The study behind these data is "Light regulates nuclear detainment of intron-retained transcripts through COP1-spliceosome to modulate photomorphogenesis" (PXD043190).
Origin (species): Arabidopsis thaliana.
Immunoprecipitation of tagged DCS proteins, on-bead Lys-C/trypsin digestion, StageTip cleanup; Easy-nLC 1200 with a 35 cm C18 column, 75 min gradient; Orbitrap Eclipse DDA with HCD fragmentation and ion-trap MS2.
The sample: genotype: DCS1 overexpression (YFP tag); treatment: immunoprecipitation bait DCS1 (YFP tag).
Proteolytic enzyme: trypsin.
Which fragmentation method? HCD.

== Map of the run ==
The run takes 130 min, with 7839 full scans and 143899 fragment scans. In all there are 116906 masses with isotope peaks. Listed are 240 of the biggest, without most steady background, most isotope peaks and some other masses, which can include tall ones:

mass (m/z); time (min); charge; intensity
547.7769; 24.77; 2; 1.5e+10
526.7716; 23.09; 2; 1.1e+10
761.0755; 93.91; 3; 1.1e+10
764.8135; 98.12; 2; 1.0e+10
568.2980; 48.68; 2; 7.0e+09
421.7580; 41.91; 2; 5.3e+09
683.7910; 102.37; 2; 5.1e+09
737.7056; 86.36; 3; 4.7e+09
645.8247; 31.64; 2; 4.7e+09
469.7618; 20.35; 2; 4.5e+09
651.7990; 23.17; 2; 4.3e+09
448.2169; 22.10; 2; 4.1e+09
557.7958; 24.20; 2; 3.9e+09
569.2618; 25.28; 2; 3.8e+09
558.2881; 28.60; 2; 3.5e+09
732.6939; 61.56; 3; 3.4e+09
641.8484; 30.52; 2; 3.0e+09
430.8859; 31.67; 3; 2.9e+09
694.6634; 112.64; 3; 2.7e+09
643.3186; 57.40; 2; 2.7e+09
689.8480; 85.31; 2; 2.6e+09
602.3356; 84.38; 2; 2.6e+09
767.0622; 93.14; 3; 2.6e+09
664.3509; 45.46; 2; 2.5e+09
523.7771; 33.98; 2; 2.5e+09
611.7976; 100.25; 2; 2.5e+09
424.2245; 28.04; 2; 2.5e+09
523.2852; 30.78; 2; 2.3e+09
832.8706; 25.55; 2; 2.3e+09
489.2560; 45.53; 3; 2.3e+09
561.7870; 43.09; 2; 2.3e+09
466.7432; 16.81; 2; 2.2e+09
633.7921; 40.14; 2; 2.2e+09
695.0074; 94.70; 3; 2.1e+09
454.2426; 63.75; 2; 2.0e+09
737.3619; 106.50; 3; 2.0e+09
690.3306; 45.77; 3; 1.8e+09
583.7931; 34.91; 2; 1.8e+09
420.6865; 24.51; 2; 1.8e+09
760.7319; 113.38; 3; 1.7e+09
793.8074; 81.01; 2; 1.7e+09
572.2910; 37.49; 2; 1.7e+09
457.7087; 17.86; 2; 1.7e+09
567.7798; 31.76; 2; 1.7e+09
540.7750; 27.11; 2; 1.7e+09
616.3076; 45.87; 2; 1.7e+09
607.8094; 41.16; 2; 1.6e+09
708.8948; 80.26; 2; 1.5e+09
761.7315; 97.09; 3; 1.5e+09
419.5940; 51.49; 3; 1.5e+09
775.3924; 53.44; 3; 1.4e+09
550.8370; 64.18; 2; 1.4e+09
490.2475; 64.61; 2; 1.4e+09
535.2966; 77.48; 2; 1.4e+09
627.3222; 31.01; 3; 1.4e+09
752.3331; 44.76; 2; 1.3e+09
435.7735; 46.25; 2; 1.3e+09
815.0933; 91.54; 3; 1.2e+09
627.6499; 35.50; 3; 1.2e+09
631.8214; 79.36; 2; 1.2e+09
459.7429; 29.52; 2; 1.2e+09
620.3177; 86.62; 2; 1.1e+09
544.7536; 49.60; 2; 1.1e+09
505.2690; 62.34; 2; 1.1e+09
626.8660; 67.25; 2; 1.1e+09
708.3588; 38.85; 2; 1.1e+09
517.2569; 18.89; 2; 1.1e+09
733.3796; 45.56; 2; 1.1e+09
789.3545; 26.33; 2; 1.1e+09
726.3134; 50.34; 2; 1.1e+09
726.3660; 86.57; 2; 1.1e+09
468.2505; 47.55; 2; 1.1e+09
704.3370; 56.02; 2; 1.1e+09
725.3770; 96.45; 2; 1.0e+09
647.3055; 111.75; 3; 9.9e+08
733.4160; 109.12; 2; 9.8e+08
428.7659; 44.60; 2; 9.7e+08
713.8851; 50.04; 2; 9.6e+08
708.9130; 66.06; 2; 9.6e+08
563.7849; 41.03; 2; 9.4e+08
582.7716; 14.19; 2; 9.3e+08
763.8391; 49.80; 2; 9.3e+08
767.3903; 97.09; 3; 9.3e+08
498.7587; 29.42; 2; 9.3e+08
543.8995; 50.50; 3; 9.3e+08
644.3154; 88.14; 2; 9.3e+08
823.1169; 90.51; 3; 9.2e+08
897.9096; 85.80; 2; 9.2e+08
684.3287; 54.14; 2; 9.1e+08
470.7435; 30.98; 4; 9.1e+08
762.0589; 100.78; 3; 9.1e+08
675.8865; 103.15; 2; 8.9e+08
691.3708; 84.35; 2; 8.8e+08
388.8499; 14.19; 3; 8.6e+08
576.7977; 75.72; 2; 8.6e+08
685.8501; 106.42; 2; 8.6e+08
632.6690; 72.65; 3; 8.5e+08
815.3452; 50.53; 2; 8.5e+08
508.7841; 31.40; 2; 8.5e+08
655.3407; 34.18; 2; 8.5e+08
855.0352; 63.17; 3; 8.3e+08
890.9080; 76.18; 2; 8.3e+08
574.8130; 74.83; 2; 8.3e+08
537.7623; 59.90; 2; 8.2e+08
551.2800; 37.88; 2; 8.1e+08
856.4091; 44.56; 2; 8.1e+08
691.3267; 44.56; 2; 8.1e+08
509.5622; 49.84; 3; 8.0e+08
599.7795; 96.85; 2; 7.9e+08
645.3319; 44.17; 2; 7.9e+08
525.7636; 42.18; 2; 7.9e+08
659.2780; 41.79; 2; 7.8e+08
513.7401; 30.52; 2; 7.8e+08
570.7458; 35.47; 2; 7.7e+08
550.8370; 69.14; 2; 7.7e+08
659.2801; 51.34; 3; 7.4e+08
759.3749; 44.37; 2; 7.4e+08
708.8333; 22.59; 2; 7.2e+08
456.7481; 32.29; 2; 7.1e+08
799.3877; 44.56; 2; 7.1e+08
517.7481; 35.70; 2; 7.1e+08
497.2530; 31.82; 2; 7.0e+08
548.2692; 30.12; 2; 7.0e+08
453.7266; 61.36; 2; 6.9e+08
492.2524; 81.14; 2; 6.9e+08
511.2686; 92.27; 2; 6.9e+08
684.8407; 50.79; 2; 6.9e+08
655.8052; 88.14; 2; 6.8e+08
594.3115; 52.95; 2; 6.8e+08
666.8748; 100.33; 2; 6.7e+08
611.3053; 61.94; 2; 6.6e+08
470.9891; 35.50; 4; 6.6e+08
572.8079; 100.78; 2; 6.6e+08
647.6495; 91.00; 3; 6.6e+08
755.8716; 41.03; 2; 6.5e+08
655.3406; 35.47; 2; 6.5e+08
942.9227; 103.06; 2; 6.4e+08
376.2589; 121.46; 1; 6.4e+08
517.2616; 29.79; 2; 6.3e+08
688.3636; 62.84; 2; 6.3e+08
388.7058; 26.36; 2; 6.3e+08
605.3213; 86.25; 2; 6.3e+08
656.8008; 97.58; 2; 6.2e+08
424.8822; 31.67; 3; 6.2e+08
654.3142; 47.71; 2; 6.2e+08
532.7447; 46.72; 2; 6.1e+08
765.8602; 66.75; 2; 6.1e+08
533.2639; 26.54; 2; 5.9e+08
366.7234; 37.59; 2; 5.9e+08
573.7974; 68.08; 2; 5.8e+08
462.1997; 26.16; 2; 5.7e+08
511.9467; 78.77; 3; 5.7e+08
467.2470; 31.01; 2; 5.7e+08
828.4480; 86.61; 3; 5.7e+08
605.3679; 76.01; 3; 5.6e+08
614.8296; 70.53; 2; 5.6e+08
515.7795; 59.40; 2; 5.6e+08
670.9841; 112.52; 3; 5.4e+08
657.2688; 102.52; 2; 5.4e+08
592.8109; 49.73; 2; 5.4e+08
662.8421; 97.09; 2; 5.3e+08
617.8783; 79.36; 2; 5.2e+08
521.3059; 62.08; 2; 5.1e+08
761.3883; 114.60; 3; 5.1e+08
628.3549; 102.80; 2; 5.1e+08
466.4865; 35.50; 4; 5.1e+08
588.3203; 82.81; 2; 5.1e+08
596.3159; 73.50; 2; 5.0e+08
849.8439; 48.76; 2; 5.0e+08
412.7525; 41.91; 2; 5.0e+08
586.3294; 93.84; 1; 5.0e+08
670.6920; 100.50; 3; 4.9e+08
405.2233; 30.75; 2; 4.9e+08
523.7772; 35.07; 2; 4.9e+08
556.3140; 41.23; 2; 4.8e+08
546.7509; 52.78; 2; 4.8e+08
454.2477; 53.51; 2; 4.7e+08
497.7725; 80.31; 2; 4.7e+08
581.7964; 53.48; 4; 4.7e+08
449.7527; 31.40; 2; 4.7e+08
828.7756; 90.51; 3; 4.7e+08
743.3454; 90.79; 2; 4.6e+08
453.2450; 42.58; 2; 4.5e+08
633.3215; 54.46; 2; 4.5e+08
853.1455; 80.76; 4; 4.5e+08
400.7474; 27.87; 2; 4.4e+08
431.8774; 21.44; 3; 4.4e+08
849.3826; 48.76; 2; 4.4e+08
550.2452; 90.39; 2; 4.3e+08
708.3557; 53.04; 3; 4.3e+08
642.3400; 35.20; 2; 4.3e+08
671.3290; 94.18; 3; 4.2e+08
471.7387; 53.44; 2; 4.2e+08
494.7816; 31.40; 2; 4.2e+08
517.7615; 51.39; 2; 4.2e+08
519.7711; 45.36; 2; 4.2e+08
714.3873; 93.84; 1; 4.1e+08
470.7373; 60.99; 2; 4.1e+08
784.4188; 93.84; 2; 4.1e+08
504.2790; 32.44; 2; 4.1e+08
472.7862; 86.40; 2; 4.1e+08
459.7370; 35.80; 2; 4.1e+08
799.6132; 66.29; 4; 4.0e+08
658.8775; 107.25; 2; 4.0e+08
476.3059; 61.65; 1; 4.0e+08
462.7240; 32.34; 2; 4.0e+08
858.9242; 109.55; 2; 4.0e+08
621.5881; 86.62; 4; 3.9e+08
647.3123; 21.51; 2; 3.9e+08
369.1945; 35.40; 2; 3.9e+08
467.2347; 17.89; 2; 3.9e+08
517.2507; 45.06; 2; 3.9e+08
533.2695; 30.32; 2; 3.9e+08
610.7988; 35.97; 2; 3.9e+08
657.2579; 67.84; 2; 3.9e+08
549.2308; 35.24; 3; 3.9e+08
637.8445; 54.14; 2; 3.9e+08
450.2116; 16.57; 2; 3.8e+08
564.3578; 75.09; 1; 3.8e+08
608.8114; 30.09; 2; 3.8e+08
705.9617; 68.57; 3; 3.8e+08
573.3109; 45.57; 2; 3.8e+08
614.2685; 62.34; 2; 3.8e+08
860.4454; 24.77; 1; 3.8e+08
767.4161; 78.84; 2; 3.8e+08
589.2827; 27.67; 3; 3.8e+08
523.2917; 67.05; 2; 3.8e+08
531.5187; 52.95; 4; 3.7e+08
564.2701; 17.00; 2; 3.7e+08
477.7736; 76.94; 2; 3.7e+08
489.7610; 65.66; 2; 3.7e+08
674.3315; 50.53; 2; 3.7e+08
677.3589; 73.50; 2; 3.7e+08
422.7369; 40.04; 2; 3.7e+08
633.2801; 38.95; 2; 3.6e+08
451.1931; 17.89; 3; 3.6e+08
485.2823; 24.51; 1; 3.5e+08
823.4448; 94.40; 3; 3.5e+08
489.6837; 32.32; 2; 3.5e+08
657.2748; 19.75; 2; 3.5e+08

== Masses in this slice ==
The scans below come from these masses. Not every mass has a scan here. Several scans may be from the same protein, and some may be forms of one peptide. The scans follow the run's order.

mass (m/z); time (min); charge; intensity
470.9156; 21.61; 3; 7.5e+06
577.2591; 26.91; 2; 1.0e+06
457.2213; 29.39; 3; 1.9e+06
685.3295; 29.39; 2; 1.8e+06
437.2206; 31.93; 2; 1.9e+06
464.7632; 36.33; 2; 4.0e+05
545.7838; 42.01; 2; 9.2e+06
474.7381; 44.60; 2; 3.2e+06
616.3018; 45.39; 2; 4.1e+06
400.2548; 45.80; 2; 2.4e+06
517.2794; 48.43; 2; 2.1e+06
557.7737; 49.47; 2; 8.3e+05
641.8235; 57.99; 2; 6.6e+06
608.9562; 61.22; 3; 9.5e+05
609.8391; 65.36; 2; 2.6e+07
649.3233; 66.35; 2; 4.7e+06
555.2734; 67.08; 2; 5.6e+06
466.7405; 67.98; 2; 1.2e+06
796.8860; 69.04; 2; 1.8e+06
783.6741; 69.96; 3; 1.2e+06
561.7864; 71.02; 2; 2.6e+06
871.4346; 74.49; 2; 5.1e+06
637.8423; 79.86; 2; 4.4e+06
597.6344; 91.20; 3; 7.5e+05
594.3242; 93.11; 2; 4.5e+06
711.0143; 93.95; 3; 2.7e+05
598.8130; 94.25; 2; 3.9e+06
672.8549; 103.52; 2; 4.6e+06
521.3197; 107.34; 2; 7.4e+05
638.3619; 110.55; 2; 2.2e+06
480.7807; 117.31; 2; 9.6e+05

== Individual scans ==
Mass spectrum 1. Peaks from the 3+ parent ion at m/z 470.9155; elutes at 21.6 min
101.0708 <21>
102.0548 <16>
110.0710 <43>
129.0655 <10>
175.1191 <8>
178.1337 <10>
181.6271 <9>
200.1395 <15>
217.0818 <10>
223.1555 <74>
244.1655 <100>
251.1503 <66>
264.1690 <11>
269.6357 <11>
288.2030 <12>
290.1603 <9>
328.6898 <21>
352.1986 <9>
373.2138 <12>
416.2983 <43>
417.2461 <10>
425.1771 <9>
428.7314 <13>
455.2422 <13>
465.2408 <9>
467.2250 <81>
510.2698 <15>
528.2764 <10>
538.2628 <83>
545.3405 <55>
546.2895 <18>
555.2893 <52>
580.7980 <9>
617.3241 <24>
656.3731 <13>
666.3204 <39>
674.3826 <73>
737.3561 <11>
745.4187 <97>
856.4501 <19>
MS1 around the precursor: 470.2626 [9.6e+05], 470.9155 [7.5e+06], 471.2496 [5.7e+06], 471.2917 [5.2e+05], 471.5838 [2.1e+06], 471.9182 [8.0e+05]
Likeliest peptide: HITDAQAEELRK (prob. 99%)
From: Ferrochelatase-2, chloroplastic (FC2, O04921)
Annotation:
imm(Q) 101.0708
imm(E) 102.0548
imm(H) 110.0710
y3-NH3^2+ 200.1395
int. TD 217.0818
a2 223.1555
b2 251.1503
y4-H2O^2+ 264.1690
b5^2+ 269.6357
y5-H2O^2+ 328.6898
b3 352.1986
y6^2+ 373.2138
y3 416.2983
y7-NH3^2+ 428.7314
p-NH3^3+ 465.2408
b4 467.2250
a5 510.2698
int. EELR 528.2764
b5 538.2628
y4 545.3405
y10^2+ 580.7980
y5-H2O 656.3731
b6 666.3204
y5 674.3826
b7 737.3561
y6 745.4187
y7-NH3 856.4501

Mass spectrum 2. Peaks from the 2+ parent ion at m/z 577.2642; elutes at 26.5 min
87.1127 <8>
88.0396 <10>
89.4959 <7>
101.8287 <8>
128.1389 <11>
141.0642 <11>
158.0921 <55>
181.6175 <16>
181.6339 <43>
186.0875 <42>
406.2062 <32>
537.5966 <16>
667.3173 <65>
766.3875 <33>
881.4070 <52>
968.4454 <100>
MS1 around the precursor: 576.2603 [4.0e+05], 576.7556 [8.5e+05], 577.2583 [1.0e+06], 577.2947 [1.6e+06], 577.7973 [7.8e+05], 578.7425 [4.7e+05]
Likeliest peptide: NASDVNFSSGR (prob. 99%)
From: hypothetical protein (AT9943_LOCUS3462, A0A7G2E2S3)
Annotation:
imm(D) 88.0396
a2 158.0921
b2 186.0875
y4 406.2062
y6 667.3173
y7 766.3875
y8 881.4070
y9 968.4454

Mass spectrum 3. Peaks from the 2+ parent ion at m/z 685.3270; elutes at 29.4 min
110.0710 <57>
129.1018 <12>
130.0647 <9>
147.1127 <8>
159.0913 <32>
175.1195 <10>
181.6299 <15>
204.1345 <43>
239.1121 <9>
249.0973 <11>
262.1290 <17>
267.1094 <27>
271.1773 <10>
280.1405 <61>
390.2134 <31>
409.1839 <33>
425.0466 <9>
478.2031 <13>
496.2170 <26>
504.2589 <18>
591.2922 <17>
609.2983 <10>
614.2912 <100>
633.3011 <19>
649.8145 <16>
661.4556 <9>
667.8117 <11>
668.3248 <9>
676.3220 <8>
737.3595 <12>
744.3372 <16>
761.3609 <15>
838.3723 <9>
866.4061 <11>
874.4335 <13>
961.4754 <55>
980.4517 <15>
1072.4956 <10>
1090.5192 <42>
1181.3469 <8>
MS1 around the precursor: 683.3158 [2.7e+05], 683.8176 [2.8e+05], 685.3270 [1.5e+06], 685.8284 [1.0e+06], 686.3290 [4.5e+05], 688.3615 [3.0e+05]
Likeliest peptide: AAHESIQENWGK (prob. 99%)
From: Omega-6 fatty acid desaturase, chloroplastic (FAD6, P46312)
Annotation:
imm(H) 110.0710
y1-H2O 129.1018
y1 147.1127
imm(W) 159.0913
y2 204.1345
int. HE-CO 239.1121
int. HE-H2O 249.0973
b3-H2O 262.1290
int. HE 267.1094
b3 280.1405
y3 390.2134
b4 409.1839
b5-H2O 478.2031
b5 496.2170
y4 504.2589
b6-H2O 591.2922
b6 609.2983
y10^2+ 614.2912
y5 633.3011
y11^2+ 649.8145
p-H2O^2+ 676.3220
b7 737.3595
y6-NH3 744.3372
y6 761.3609
b8 866.4061
y7 874.4335
y8 961.4754
b9 980.4517
y9-H2O 1072.4956
y9 1090.5192

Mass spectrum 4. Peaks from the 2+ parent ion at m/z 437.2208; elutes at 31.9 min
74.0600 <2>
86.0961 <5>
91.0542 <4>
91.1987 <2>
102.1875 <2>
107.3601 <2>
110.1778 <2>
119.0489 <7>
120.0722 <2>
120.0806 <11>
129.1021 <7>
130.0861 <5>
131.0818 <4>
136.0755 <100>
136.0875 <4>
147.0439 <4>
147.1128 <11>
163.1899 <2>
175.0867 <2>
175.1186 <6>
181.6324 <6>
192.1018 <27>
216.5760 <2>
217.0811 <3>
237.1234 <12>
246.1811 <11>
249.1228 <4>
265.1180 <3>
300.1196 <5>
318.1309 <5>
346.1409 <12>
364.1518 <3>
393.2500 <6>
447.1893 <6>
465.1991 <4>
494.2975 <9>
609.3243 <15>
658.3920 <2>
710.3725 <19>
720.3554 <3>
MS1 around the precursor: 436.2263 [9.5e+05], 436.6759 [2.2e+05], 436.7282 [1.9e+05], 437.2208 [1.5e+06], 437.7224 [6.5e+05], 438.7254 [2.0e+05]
Likeliest peptide: YTDTFVK (prob. 99%)
From: Glutathione S-transferase L3 (GSTL3, Q9LZ06)
Annotation:
imm(T) 74.0600
imm(F) 120.0806
y1-H2O 129.1021
y1-NH3 130.0861
imm(Y) 136.0755
y1 147.1128
int. TD 217.0811
a2 237.1234
y2 246.1811
int. TF 249.1228
b2 265.1180
int. TDT-H2O 300.1196
int. TDT 318.1309
int. DTF-H2O 346.1409
int. DTF 364.1518
y3 393.2500
int. TDTF 465.1991
y4 494.2975
y5 609.3243
y6 710.3725

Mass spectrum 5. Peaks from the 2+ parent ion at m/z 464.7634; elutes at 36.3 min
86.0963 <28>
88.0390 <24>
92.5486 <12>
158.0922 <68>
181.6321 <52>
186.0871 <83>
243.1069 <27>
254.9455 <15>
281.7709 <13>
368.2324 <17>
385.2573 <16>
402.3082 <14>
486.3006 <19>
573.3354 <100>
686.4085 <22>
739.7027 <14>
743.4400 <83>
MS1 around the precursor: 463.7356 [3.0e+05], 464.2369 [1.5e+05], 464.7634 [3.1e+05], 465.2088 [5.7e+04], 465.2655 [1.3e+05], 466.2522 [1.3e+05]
Likeliest peptide: NAGISTPLR (prob. 99%)
From: hypothetical protein (AT9943_LOCUS3462, A0A7G2E2S3)
Annotation:
imm(L/I) 86.0963
a2 158.0922
b2 186.0871
b3 243.1069
y3-NH3 368.2324
y3 385.2573
y4 486.3006
y5 573.3354
y6 686.4085
y7 743.4400

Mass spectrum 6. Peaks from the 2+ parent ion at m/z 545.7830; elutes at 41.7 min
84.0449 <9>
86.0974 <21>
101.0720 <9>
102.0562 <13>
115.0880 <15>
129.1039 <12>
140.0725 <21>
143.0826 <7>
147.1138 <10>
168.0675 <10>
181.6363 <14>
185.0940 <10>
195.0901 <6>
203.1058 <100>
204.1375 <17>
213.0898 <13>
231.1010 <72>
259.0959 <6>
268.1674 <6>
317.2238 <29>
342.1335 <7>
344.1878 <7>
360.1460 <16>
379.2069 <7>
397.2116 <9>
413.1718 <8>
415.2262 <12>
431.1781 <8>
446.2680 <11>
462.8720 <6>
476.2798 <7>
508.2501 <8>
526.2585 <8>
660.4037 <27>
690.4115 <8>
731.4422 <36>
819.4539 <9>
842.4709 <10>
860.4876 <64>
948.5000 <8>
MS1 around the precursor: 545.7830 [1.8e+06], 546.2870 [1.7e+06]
Likeliest peptide: TEEAITELGK (prob. 99%)
From: Ferrochelatase-2, chloroplastic (FC2, O04921)
Annotation:
imm(E-H2O) 84.0449
imm(L/I) 86.0974
imm(E) 102.0562
y1-H2O 129.1039
y1 147.1138
a2 203.1058
y2 204.1375
b2-H2O 213.0898
b2 231.1010
int. EE 259.0959
y3 317.2238
b3-H2O 342.1335
int. ITE 344.1878
b3 360.1460
b4-H2O 413.1718
int. EAIT 415.2262
y4 446.2680
b5-H2O 526.2585
y6 660.4037
y7 731.4422
y8-H2O 842.4709
y8 860.4876

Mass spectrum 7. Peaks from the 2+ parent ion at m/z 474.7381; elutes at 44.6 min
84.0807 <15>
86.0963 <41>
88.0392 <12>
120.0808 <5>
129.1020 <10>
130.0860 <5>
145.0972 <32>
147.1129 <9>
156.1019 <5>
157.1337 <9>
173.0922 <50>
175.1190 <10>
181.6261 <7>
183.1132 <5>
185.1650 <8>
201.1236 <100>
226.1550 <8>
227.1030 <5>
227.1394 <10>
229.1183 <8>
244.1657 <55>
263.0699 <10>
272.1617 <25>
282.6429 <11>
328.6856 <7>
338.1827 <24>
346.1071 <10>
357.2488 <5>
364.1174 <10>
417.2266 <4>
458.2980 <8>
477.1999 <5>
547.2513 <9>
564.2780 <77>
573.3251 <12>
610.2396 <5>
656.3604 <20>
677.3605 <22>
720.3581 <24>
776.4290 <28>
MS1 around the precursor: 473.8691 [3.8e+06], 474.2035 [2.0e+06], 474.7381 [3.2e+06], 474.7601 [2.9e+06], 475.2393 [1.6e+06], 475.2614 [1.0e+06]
Likeliest peptide: DIM(ox)DTLPK (prob. 99%)
From: Omega-6 fatty acid desaturase, chloroplastic (FAD6, P46312)
Annotation:
imm(K-NH3) 84.0807
imm(L/I) 86.0963
a1 88.0392
y1-H2O 129.1020
y1-NH3 130.0860
y1 147.1129
a2 201.1236
y2-H2O 226.1550
y2-NH3 227.1394
b2 229.1183
y2 244.1657
int. M(ox)D 263.0699
int. M(ox)DT-H2O 346.1071
y3 357.2488
int. M(ox)DT 364.1174
y7^2+ 417.2266
y4 458.2980
int. IM(ox)DT 477.1999
y5 573.3251
y6-CH4SO 656.3604
y6 720.3581

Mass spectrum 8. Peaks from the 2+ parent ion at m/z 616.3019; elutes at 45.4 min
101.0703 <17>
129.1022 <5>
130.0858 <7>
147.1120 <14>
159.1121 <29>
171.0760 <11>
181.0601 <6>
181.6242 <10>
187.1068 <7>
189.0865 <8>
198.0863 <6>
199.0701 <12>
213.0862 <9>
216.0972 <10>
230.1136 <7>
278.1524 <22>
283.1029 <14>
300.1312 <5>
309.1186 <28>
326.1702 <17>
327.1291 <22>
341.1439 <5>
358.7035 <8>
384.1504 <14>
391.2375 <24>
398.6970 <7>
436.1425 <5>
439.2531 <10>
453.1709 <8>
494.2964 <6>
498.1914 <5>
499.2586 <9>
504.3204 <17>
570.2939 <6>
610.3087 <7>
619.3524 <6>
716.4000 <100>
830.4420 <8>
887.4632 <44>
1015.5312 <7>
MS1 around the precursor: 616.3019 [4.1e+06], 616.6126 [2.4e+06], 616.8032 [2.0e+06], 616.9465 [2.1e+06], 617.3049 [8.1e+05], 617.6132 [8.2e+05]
Likeliest peptide: ESQGNPDILMK (prob. 99%)
From: SH3 domain-containing protein 2 (SH3P2, Q8VWF1)
Annotation:
imm(Q) 101.0703
y1-H2O 129.1022
y1-NH3 130.0858
y1 147.1120
a2 189.0865
int. SQ-H2O 198.0863
b2-H2O 199.0701
int. PD 213.0862
int. SQ 216.0972
y2 278.1524
int. QGN 300.1312
int. PDI 326.1702
b3-H2O 327.1291
y6^2+ 358.7035
b4-H2O 384.1504
y3 391.2375
int. PDIL 439.2531
b5-H2O 498.1914
y9-H2O^2+ 499.2586
y4 504.3204
int. PDILM 570.2939
y5 619.3524
y6 716.4000
y7 830.4420
y8 887.4632
y9 1015.5312

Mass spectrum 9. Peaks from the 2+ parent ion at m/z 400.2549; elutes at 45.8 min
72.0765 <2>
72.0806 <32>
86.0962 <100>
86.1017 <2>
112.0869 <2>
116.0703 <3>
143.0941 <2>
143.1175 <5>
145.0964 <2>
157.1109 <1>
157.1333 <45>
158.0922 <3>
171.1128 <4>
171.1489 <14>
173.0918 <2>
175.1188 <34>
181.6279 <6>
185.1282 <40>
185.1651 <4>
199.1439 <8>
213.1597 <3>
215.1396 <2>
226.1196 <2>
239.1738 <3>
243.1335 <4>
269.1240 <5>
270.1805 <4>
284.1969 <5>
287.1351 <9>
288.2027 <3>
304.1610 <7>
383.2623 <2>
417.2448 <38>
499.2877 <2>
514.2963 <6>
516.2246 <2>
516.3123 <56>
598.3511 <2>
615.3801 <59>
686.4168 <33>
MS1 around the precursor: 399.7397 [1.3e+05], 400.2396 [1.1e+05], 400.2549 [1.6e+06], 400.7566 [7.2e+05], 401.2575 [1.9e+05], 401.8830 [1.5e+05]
Likeliest peptide: LAVVIER (prob. 99%)
From: Protein ACTIVITY OF BC1 COMPLEX KINASE 8, chloroplastic (ABC1K8, Q93Y08)
Annotation:
imm(V) 72.0806
imm(L/I) 86.0962
imm(R-NH3) 112.0869
int. AV-CO 143.1175
a2 157.1333
y1-NH3 158.0922
int. AV 171.1128
int. VV-CO 171.1489
y1 175.1188
b2 185.1282
int. VI-CO 185.1651
int. VV 199.1439
int. VI 213.1597
int. IE-CO 215.1396
int. IE 243.1335
int. AVV 270.1805
b3 284.1969
y2-NH3 287.1351
y2 304.1610
b4 383.2623
y3 417.2448
y4-NH3 499.2877
y4 516.3123
y5-NH3 598.3511
y5 615.3801
y6 686.4168

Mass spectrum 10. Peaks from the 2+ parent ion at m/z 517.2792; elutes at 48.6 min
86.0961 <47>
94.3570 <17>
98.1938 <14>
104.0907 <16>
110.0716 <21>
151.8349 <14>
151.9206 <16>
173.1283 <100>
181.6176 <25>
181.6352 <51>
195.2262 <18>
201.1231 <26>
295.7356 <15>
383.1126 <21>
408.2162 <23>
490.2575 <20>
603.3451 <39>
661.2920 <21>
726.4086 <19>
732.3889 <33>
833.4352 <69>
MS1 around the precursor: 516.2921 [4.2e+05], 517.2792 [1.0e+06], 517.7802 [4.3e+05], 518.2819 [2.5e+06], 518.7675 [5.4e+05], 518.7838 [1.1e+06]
Likeliest peptide: SLTELEVSR (prob. 99%)
From: hypothetical protein (AT9943_LOCUS11431, A0A7G2EML3)
Annotation:
imm(L/I) 86.0961
a2 173.1283
b2 201.1231
y7-H2O^2+ 408.2162
y4 490.2575
y5 603.3451
y6 732.3889
y7 833.4352

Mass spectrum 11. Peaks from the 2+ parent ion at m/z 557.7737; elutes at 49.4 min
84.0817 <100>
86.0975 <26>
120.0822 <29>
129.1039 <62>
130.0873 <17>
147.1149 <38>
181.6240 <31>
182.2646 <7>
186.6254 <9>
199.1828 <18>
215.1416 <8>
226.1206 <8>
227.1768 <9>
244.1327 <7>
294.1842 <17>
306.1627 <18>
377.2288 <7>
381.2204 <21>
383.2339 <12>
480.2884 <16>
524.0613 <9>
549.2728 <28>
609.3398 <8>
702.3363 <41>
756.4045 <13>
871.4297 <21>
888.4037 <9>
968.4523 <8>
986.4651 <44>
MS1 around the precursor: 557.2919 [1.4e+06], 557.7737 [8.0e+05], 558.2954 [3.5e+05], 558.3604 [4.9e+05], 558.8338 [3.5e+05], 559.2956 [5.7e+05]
Likeliest peptide: KDDFEVSFK (prob. 99%)
From: Pentatricopeptide repeat-containing protein MRL1, chloroplastic (MRL1, Q0WLC6)
Annotation:
imm(K-NH3) 84.0817
imm(F) 120.0822
y1-H2O 129.1039
y1-NH3 130.0873
y1 147.1149
b2-H2O 226.1206
b2 244.1327
y2 294.1842
y3 381.2204
y4 480.2884
p-NH3^2+ 549.2728
y5 609.3398
y6 756.4045
y7 871.4297
b8 968.4523
y8 986.4651

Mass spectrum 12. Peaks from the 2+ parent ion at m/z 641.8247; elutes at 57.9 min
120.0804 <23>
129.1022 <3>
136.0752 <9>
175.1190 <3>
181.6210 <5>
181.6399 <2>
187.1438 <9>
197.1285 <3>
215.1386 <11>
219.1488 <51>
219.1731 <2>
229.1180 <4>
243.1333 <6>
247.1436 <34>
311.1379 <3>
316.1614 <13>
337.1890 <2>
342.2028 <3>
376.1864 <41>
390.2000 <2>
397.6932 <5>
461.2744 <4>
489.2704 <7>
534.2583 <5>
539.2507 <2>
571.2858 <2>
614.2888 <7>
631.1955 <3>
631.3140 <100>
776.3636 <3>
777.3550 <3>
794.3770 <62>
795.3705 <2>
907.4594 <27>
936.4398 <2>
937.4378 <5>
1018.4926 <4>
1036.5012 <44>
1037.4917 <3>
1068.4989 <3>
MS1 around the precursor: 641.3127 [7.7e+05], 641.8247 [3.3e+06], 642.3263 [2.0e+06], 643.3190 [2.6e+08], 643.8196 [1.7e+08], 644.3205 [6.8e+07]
Likeliest peptide: FVEIYPGSNTR (prob. 99%)
From: Photosynthetic NDH subunit of lumenal location 4, chloroplastic (PNSL4, Q9SCY3)
Annotation:
imm(F) 120.0804
imm(Y) 136.0752
y1 175.1190
int. EI-CO 215.1386
a2 219.1488
int. VE 229.1180
int. EI 243.1333
b2 247.1436
y6^2+ 316.1614
int. VEI 342.2028
b3 376.1864
y7^2+ 397.6932
a4 461.2744
b4 489.2704
y5 534.2583
y6-NH3 614.2888
y6 631.3140
y7-H2O 776.3636
y7-NH3 777.3550
y7 794.3770
y8 907.4594
y9-H2O 1018.4926
y9 1036.5012

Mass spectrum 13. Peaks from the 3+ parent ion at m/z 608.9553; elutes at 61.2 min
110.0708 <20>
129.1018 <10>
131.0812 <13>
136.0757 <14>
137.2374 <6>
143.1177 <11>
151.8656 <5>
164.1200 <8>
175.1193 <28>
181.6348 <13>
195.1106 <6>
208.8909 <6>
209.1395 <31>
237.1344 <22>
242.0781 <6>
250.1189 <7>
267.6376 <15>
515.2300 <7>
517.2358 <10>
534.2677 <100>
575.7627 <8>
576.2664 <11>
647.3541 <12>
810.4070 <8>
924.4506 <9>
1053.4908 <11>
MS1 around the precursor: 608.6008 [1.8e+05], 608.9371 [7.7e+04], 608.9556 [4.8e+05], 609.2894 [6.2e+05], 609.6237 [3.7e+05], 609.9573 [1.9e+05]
Likeliest peptide: HVYDKEENYIPFDR (prob. 99%)
From: Omega-6 fatty acid desaturase, chloroplastic (FAD6, P46312)
Annotation:
imm(H) 110.0708
imm(Y) 136.0757
y1 175.1193
a2 209.1395
b2 237.1344
y4^2+ 267.6376
b4 515.2300
y4-NH3 517.2358
y4 534.2677
y5 647.3541
y6 810.4070
y7 924.4506
y8 1053.4908

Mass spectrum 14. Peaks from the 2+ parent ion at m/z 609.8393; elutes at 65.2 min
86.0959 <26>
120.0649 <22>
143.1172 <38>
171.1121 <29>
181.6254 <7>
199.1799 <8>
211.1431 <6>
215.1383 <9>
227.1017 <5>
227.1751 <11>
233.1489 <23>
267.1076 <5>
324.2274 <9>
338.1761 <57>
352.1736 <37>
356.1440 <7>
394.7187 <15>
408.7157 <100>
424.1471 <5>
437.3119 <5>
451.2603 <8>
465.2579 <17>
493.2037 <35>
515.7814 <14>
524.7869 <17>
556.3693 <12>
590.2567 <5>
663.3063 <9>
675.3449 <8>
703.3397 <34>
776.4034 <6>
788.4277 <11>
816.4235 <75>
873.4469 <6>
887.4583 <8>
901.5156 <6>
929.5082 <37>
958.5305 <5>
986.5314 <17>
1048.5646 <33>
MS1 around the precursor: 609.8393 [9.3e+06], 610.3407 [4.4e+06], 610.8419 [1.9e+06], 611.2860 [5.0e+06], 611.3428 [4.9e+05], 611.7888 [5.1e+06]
Likeliest peptide: VAPEEHPILLT (prob. 99%)
From: Actin-1 (ACT1, P0CJ46)
Annotation:
imm(L/I) 86.0959
y1 120.0649
a2 143.1172
b2 171.1121
y2-H2O 215.1383
y2 233.1489
int. PIL 324.2274
int. PEE 356.1440
int. PILL 437.3119
int. PEEH 493.2037
y9-H2O^2+ 515.7814
y9^2+ 524.7869
y5 556.3693
int. PEEHP 590.2567
b6 663.3063
int. PEEHPI 703.3397
b8 873.4469
a9 958.5305
b9 986.5314
y9 1048.5646

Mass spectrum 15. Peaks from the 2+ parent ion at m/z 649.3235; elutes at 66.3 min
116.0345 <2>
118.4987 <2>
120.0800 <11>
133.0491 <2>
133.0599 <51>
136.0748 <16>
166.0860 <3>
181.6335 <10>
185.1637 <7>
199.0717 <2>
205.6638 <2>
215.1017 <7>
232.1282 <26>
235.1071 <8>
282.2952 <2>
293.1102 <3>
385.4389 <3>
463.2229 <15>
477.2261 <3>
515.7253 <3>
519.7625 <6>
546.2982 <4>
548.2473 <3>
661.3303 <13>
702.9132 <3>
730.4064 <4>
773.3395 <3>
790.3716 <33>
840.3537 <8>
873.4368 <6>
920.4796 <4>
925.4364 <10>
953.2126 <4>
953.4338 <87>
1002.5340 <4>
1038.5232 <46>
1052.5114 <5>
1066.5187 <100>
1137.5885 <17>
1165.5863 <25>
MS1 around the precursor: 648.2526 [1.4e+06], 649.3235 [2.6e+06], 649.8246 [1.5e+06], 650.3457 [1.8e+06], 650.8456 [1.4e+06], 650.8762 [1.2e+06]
Likeliest peptide: IFREDEYLVN (prob. 99%)
From: Ferrochelatase-2, chloroplastic (FC2, O04921)
Annotation:
y1-NH3 116.0345
imm(F) 120.0800
y1 133.0599
imm(Y) 136.0748
y2-NH3 215.1017
y2 232.1282
int. EY 293.1102
b7^2+ 477.2261
b4 546.2982
int. FRED 548.2473
b5 661.3303
b6-NH3 773.3395
b6 790.3716
a7 925.4364
b7 953.4338
a8 1038.5232
b8 1066.5187
a9 1137.5885
b9 1165.5863

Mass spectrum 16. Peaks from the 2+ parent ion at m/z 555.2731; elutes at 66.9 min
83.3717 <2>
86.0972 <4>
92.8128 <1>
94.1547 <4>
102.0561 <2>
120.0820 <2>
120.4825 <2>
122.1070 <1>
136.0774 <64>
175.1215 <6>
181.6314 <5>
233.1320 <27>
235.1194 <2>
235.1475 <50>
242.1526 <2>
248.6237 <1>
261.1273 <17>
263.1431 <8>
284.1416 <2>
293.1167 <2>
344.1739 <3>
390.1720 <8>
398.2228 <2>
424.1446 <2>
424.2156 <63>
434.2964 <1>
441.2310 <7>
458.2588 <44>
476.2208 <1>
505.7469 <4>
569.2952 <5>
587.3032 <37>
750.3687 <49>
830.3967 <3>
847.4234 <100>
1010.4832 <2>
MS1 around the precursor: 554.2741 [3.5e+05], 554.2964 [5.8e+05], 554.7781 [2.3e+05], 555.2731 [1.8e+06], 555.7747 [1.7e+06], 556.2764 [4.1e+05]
Likeliest peptide: VYPYEPWR (prob. 99%)
From: Omega-6 fatty acid desaturase, chloroplastic (FAD6, P46312)
Annotation:
imm(E) 102.0561
imm(Y) 136.0774
y1 175.1215
int. YP-CO 233.1320
a2 235.1475
int. YP 261.1273
b2 263.1431
int. PW 284.1416
int. YE 293.1167
y2-NH3 344.1739
int. PYE 390.1720
y6^2+ 424.2156
y3-NH3 441.2310
y3 458.2588
y7^2+ 505.7469
y4-H2O 569.2952
y4 587.3032
y5 750.3687
y6-NH3 830.3967
y6 847.4234
y7 1010.4832

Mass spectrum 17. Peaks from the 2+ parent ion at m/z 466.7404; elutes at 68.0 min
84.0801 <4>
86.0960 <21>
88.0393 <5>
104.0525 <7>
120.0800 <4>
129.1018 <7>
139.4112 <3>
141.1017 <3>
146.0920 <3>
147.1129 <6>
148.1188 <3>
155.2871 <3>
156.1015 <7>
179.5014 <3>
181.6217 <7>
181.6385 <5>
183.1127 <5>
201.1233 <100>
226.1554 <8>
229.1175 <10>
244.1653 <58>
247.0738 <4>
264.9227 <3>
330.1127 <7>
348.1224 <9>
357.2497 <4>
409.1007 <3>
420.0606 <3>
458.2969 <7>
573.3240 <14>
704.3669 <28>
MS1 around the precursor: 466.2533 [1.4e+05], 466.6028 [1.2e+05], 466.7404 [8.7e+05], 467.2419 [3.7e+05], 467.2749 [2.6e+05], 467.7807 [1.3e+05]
Compared with scan 7, this peptide measures about 16.00 Da lighter. Recurring here: scan 7's b2, y1, y2, y3, y4 and y5. Shifted by that mass: scan 7's y6 to 704.3669.
Likeliest peptide: DIMDTLPK (prob. 99%)
From: Omega-6 fatty acid desaturase, chloroplastic (FAD6, P46312)
Annotation:
imm(K-NH3) 84.0801
imm(L/I) 86.0960
a1 88.0393
imm(M) 104.0525
y1-H2O 129.1018
y1 147.1129
a2 201.1233
y2-H2O 226.1554
b2 229.1175
y2 244.1653
int. MD 247.0738
int. MDT-H2O 330.1127
int. MDT 348.1224
y3 357.2497
y4 458.2969
y5 573.3240
y6 704.3669

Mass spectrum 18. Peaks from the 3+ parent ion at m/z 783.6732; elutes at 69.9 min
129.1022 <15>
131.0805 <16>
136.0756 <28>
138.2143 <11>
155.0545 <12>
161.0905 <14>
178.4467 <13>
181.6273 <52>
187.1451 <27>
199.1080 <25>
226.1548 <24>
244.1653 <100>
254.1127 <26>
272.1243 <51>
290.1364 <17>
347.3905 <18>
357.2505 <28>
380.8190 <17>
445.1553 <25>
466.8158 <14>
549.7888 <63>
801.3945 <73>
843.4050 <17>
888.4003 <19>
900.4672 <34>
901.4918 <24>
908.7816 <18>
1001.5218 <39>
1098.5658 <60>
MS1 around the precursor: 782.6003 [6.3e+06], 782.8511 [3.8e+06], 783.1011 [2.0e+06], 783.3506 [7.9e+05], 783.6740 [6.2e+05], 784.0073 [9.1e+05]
Likeliest peptide: STTLDGDEDDDSPTVDEAELPK (prob. 90%)
From: Protein decapping 5 (DCP5, Q9C658)
Annotation:
y1-H2O 129.1022
a2 161.0905
int. PT 199.1080
y2-H2O 226.1548
y2 244.1653
b3-H2O 272.1243
b3 290.1364
y3 357.2505
int. DEAE 445.1553
y10^2+ 549.7888
y7 801.3945
y8 900.4672
y9 1001.5218
y10 1098.5658

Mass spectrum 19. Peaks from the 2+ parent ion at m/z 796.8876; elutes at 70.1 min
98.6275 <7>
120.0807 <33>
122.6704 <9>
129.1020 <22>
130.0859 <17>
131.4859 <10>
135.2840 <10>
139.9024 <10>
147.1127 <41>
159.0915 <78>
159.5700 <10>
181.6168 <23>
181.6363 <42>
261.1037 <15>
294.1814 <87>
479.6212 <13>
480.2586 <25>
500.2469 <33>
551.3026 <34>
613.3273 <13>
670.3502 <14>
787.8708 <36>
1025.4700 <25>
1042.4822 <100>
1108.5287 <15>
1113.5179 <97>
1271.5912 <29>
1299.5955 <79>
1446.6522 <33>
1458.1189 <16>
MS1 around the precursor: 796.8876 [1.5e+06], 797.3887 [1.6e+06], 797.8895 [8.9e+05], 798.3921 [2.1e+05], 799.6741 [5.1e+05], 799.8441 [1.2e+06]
Likeliest peptide: RVEDIGQEDAWFK (prob. 99%)
From: Protein ACTIVITY OF BC1 COMPLEX KINASE 8, chloroplastic (ABC1K8, Q93Y08)
Annotation:
imm(F) 120.0807
y1-H2O 129.1020
y1-NH3 130.0859
y1 147.1127
imm(W) 159.0915
y2 294.1814
y3 480.2586
b4 500.2469
y4 551.3026
b5 613.3273
b6 670.3502
b9 1042.4822
b10 1113.5179
b11 1299.5955
b12 1446.6522

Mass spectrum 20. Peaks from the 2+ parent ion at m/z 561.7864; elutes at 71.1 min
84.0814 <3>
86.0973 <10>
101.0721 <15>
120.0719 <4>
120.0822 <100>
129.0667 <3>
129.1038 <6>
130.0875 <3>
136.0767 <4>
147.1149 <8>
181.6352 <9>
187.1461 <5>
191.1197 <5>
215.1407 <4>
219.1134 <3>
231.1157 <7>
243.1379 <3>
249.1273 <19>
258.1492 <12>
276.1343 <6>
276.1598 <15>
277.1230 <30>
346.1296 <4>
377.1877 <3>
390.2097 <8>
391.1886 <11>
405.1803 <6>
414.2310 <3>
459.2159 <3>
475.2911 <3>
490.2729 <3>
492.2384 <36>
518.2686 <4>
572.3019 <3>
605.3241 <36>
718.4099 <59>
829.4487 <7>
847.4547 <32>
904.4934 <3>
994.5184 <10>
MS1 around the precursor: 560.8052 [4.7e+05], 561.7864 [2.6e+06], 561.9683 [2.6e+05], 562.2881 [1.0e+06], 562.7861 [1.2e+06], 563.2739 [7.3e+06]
Likeliest peptide: GAFELITDEK (prob. 99%)
From: hypothetical protein (AT9943_LOCUS3462, A0A7G2E2S3)
Annotation:
imm(K-NH3) 84.0814
imm(L/I) 86.0973
a2 101.0721
imm(F) 120.0822
b2 129.0667
y1-H2O 129.1038
y1-NH3 130.0875
y1 147.1149
int. IT-CO 187.1461
int. IT 215.1407
int. EL 243.1379
int. FE-CO 249.1273
y2-H2O 258.1492
y2 276.1598
int. FE 277.1230
int. TDE 346.1296
a4 377.1877
int. FEL 390.2097
y3 391.1886
b4 405.1803
int. ITDE 459.2159
a5 490.2729
y4 492.2384
b5 518.2686
y5 605.3241
y6 718.4099
y7-H2O 829.4487
y7 847.4547
y8 994.5184

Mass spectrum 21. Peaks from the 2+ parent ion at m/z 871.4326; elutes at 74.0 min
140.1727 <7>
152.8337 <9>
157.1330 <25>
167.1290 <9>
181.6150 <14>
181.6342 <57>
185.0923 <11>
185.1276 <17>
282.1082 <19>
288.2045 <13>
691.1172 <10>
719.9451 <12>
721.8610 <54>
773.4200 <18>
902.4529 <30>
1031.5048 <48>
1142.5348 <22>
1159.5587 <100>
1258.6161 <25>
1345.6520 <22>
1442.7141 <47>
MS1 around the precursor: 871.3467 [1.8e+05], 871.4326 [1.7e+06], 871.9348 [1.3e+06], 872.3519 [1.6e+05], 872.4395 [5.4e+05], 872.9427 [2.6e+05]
Likeliest peptide: ALDPSVQEENELELR (prob. 99%)
From: hypothetical protein (AT9943_LOCUS3133, A0A7G2E0N8)
Annotation:
a2 157.1330
int. PS 185.0923
b2 185.1276
y2 288.2045
y12^2+ 721.8610
y6 773.4200
y7 902.4529
y8 1031.5048
y9-NH3 1142.5348
y9 1159.5587
y10 1258.6161
y11 1345.6520
y12 1442.7141

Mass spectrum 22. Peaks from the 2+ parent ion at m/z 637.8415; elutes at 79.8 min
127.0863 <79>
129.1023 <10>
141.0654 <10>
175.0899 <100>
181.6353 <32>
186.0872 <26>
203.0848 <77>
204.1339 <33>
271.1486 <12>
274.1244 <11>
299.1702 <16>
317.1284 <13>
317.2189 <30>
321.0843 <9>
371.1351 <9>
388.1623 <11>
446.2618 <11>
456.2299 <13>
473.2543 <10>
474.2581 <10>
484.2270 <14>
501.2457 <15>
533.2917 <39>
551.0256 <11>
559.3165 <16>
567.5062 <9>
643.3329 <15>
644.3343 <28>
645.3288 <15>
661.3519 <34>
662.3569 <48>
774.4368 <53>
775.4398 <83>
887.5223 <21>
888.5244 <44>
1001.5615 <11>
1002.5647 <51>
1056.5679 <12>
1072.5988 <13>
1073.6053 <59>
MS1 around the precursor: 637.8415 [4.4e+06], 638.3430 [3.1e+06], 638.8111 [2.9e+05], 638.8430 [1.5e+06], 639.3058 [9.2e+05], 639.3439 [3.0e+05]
Likeliest peptide: AMANLIQSELGK (prob. 99%)
From: Ferrochelatase-2, chloroplastic (FC2, O04921)
Annotation:
y1-H2O 129.1023
a2 175.0899
int. AN 186.0872
b2 203.0848
y2 204.1339
b3 274.1244
int. ANL 299.1702
int. MAN 317.1284
y3 317.2189
b4-NH3 371.1351
b4 388.1623
y4 446.2618
a5 473.2543
b5-NH3 484.2270
b5 501.2457
y5 533.2917
y6-H2O 643.3329
y6 661.3519
y7 774.4368
y8 887.5223
y9 1001.5615
y10 1072.5988

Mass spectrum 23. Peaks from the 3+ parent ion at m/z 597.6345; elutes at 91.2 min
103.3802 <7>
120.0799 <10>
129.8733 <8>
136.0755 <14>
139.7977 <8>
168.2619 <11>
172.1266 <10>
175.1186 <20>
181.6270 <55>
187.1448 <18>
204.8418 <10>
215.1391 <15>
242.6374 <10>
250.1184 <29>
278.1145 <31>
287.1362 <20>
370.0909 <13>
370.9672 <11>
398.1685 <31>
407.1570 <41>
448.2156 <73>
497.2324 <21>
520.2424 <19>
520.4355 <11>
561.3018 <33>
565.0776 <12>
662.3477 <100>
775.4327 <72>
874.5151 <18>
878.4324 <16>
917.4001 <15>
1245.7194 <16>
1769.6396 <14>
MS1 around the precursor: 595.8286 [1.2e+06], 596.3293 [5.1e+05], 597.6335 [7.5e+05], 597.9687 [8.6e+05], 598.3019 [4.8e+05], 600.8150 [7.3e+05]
Likeliest peptide: NYELPDGQVITIGSER (prob. 99%)
From: Actin-1 (ACT1, P0CJ46)
Annotation:
imm(Y) 136.0755
y1 175.1186
int. IT-CO 187.1448
int. IT 215.1391
a2 250.1184
b2 278.1145
y2-NH3 287.1362
int. PDGQ 398.1685
b3 407.1570
y4 448.2156
b4 520.2424
y5 561.3018
y6 662.3477
y7 775.4327
b8 917.4001

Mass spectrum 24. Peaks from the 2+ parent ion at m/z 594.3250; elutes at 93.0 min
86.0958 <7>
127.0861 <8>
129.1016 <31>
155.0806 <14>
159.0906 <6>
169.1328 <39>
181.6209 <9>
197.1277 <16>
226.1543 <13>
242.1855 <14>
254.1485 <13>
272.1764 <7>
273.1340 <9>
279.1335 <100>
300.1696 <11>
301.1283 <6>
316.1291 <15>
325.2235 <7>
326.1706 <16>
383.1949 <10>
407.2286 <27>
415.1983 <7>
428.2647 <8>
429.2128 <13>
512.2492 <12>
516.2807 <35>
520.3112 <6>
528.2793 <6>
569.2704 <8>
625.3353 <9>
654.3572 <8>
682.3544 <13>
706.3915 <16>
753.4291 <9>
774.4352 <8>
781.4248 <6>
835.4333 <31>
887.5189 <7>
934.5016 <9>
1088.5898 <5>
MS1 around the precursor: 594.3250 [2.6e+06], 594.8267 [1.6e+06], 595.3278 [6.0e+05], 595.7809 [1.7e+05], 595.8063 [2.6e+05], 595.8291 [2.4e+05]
Likeliest peptide: VGPVEWLKPY (prob. 99%)
From: Ferrochelatase-2, chloroplastic (FC2, O04921)
Annotation:
imm(L/I) 86.0958
int. GP-CO 127.0861
a2 129.1016
int. GP 155.0806
imm(W) 159.0906
int. PV-CO 169.1328
int. PV 197.1277
a3 226.1543
int. LK 242.1855
b3 254.1485
int. WL-CO 272.1764
y2 279.1335
int. WL 300.1696
int. EW 316.1291
int. PVE 326.1706
int. GPVE 383.1949
y3 407.2286
int. VEW 415.1983
int. WLK 428.2647
int. EWL 429.2128
int. PVEW 512.2492
y8^2+ 516.2807
y4 520.3112
int. VEWL 528.2793
int. PVEWL 625.3353
y5 706.3915
a7 753.4291
b7 781.4248
y6 835.4333
y7 934.5016

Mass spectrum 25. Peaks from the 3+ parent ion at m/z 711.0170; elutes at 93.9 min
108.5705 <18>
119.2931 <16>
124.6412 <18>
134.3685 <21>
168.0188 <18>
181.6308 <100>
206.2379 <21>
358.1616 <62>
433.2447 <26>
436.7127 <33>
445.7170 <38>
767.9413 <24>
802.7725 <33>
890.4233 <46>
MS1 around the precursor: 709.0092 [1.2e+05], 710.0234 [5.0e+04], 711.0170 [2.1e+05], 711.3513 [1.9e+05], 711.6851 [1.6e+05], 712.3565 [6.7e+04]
Likeliest peptide: LDELPGLDSLTSPGTSDGQTK (prob. 60%)
From: hypothetical protein (AT9943_LOCUS11431, A0A7G2EML3), if the peptide is right
Annotation:
b3 358.1616
y4 433.2447
y9-H2O^2+ 436.7127
y9^2+ 445.7170
y9 890.4233

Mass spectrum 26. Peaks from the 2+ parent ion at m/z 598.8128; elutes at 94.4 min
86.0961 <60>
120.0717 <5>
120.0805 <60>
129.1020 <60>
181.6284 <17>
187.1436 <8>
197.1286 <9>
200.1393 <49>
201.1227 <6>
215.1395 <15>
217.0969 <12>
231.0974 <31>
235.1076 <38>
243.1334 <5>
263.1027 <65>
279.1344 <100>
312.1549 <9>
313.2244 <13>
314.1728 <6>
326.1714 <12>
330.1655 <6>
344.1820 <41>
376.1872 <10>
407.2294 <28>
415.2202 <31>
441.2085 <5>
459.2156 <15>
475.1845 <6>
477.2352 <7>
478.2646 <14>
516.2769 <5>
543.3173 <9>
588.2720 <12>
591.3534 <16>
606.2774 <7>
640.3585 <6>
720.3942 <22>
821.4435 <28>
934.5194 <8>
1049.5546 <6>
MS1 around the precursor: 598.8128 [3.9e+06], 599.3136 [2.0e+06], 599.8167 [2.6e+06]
Likeliest peptide: FDITEIAKPY (prob. 99%)
From: Protein ACTIVITY OF BC1 COMPLEX KINASE 8, chloroplastic (ABC1K8, Q93Y08)
Annotation:
imm(L/I) 86.0961
imm(F) 120.0805
int. IT-CO 187.1436
int. IT-H2O 197.1286
int. AK 200.1393
int. IT 215.1395
int. TE 231.0974
a2 235.1076
int. EI 243.1334
b2 263.1027
y2 279.1344
int. DIT-H2O 312.1549
int. IAK 313.2244
int. EIA 314.1728
int. ITE-H2O 326.1714
int. DIT 330.1655
int. ITE 344.1820
b3 376.1872
y3 407.2294
int. TEIA 415.2202
b4 477.2352
y4 478.2646
y9-H2O^2+ 516.2769
b5-H2O 588.2720
y5 591.3534
b5 606.2774
y6 720.3942
y7 821.4435
y8 934.5194
y9 1049.5546

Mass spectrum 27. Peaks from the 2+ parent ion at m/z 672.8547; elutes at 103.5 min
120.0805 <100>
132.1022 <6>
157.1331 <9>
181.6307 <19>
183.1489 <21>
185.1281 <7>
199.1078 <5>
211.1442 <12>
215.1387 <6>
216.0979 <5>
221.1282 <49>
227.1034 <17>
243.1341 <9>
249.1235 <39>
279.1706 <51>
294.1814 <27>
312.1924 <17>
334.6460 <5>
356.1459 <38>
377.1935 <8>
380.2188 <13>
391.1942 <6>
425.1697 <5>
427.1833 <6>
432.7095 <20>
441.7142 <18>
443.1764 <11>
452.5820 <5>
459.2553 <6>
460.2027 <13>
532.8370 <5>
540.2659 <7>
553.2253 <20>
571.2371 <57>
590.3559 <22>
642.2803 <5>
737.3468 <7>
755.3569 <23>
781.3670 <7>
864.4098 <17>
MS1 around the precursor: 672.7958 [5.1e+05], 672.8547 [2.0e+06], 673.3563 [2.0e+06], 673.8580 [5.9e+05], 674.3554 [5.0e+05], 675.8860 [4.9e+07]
Likeliest peptide: LAPEESQPITFL (prob. 99%)
From: Omega-6 fatty acid desaturase, chloroplastic (FAD6, P46312)
Annotation:
imm(F) 120.0805
y1 132.1022
a2 157.1331
b2 185.1281
y2 279.1706
int. PIT-H2O 294.1814
int. PIT 312.1924
int. PEE 356.1459
y3 380.2188
int. APEE 427.1833
int. PEES 443.1764
b5 540.2659
int. PEESQ 571.2371
y5 590.3559
b7-H2O 737.3468
b7 755.3569

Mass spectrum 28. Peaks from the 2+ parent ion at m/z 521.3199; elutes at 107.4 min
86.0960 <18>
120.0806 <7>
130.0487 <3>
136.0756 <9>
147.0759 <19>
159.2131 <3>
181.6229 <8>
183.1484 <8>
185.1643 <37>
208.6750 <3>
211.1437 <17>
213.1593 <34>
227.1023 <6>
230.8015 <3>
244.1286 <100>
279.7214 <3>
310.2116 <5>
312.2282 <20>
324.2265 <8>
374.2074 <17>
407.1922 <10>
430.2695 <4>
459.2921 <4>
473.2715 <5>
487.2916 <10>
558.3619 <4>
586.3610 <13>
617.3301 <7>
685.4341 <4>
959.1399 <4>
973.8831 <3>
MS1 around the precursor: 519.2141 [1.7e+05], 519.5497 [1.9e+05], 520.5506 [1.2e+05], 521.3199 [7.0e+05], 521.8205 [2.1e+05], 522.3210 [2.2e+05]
Likeliest peptide: LVVLPLYPQ (prob. 99%)
From: Ferrochelatase-2, chloroplastic (FC2, O04921) (or a close relative)
Annotation:
imm(L/I) 86.0960
y1-NH3 130.0487
imm(Y) 136.0756
y1 147.0759
int. LP-CO 183.1484
a2 185.1643
int. LP 211.1437
b2 213.1593
y2-NH3 227.1023
y2 244.1286
int. VLP 310.2116
b3 312.2282
int. LPL 324.2265
int. PLY 374.2074
y3 407.1922
int. LPLY 487.2916
y5 617.3301

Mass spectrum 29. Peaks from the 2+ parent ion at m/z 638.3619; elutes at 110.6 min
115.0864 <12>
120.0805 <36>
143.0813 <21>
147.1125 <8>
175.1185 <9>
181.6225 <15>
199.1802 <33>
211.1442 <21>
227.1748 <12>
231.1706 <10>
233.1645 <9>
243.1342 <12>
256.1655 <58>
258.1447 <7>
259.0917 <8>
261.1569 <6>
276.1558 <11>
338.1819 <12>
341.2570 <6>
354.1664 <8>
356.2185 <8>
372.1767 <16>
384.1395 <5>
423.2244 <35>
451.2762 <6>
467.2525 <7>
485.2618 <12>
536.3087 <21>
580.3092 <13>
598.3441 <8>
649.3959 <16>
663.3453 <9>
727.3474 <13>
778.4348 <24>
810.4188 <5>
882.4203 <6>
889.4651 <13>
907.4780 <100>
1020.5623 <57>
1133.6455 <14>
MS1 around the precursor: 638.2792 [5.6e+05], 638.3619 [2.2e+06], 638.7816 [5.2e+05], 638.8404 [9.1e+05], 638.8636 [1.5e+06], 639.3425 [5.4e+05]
Likeliest peptide: AALIEELLFEK (prob. 99%)
From: Acyl carrier protein 2, chloroplastic (ACP2, P25701)
Annotation:
a2 115.0864
imm(F) 120.0805
b2 143.0813
y1 147.1125
int. LI-CO 199.1802
int. LI 227.1748
int. IE 243.1342
b3 256.1655
y2-H2O 258.1447
int. EE 259.0917
y2 276.1558
int. IEE-H2O 354.1664
int. LIE 356.2185
int. IEE 372.1767
y3 423.2244
int. LIEE 485.2618
y4 536.3087
y5 649.3959
y6 778.4348
y7-H2O 889.4651
y7 907.4780
y8 1020.5623
y9 1133.6455

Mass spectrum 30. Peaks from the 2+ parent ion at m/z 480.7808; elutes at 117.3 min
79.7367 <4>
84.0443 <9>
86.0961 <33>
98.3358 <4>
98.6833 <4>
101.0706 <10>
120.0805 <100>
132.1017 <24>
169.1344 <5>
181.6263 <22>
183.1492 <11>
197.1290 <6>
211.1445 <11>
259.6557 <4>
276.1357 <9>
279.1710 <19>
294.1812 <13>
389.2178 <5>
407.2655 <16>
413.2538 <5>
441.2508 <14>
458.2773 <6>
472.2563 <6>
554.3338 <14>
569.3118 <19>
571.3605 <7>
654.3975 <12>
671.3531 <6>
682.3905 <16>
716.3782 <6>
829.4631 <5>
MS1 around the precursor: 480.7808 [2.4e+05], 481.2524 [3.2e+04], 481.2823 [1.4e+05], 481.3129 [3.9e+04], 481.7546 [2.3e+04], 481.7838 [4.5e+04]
Likeliest peptide: LPPVFQFL (prob. 98%)
From: Ferrochelatase-2, chloroplastic (FC2, O04921)
Annotation:
imm(Q-NH3) 84.0443
imm(L/I) 86.0961
imm(Q) 101.0706
imm(F) 120.0805
y1 132.1017
int. PV-CO 169.1344
a2 183.1492
int. PV 197.1290
b2 211.1445
int. FQ 276.1357
y2 279.1710
int. PPV 294.1812
y3-H2O 389.2178
b4 407.2655
int. PPVF 441.2508
int. PVFQ 472.2563
b5 554.3338
int. PPVFQ 569.3118
a6 654.3975
b6 682.3905
int. PPVFQF 716.3782
b7 829.4631

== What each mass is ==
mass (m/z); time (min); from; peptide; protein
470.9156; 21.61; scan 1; HITDAQAEELRK; FC2
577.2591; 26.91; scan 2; NASDVNFSSGR; hypothetical protein (A0A7G2E2S3)
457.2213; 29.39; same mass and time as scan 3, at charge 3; AAHESIQENWGK; FAD6
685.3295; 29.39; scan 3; AAHESIQENWGK; FAD6
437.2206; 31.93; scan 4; YTDTFVK; GSTL3
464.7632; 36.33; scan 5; NAGISTPLR; hypothetical protein (A0A7G2E2S3)
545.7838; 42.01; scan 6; TEEAITELGK; FC2
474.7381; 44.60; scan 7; DIM(ox)DTLPK; FAD6
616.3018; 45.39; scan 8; ESQGNPDILMK; SH3P2
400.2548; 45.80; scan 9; LAVVIER; ABC1K8
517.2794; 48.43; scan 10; SLTELEVSR; hypothetical protein (A0A7G2EML3)
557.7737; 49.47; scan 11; KDDFEVSFK; MRL1
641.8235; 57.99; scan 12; FVEIYPGSNTR; PNSL4
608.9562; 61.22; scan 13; HVYDKEENYIPFDR; FAD6
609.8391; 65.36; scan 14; VAPEEHPILLT; ACT1
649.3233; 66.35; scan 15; IFREDEYLVN; FC2
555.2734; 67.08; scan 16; VYPYEPWR; FAD6
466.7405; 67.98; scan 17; DIMDTLPK; FAD6
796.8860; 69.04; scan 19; RVEDIGQEDAWFK; ABC1K8
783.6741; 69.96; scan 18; STTLDGDEDDDSPTVDEAELPK; DCP5
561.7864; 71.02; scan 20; GAFELITDEK; hypothetical protein (A0A7G2E2S3)
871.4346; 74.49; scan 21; ALDPSVQEENELELR; hypothetical protein (A0A7G2E0N8)
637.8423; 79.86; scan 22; AMANLIQSELGK; FC2
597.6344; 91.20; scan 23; NYELPDGQVITIGSER; ACT1
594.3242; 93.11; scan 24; VGPVEWLKPY; FC2
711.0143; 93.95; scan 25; LDELPGLDSLTSPGTSDGQTK (uncertain); hypothetical protein (A0A7G2EML3), if the peptide is right
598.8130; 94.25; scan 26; FDITEIAKPY; ABC1K8
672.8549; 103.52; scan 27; LAPEESQPITFL; FAD6
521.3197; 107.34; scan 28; LVVLPLYPQ; FC2 (or a close relative)
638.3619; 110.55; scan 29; AALIEELLFEK; ACP2
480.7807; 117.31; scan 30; LPPVFQFL; FC2

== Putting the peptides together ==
- Scans 1, 6, 15, 22, 24, 28 and 30: 7 peptides of Ferrochelatase-2, chloroplastic (FC2, O04921). These scans cover residues 133-140, 171-182, 219-227, 243-252, 270-281 and 341-360 of its 512 residues. 1 of the peptides could also come from a close relative.
- Scans 2, 5 and 20: 3 peptides of hypothetical protein (AT9943_LOCUS3462, A0A7G2E2S3). These scans cover residues 125-133, 254-263 and 355-365 of its 655 residues.
- Scans 3, 7, 13, 16, 17 and 27: 5 peptides of Omega-6 fatty acid desaturase, chloroplastic (FAD6, P46312). These scans cover residues 109-116, 197-204, 383-394 and 414-439 of its 448 residues.
- Scans 9, 19 and 26: 3 peptides of Protein ACTIVITY OF BC1 COMPLEX KINASE 8, chloroplastic (ABC1K8, Q93Y08). These scans cover residues 137-149, 614-623 and 666-672 of its 761 residues.
- Scans 14 and 23: 2 peptides of Actin-1 (ACT1, P0CJ46). These scans cover residues 98-108 and 241-256 of its 377 residues.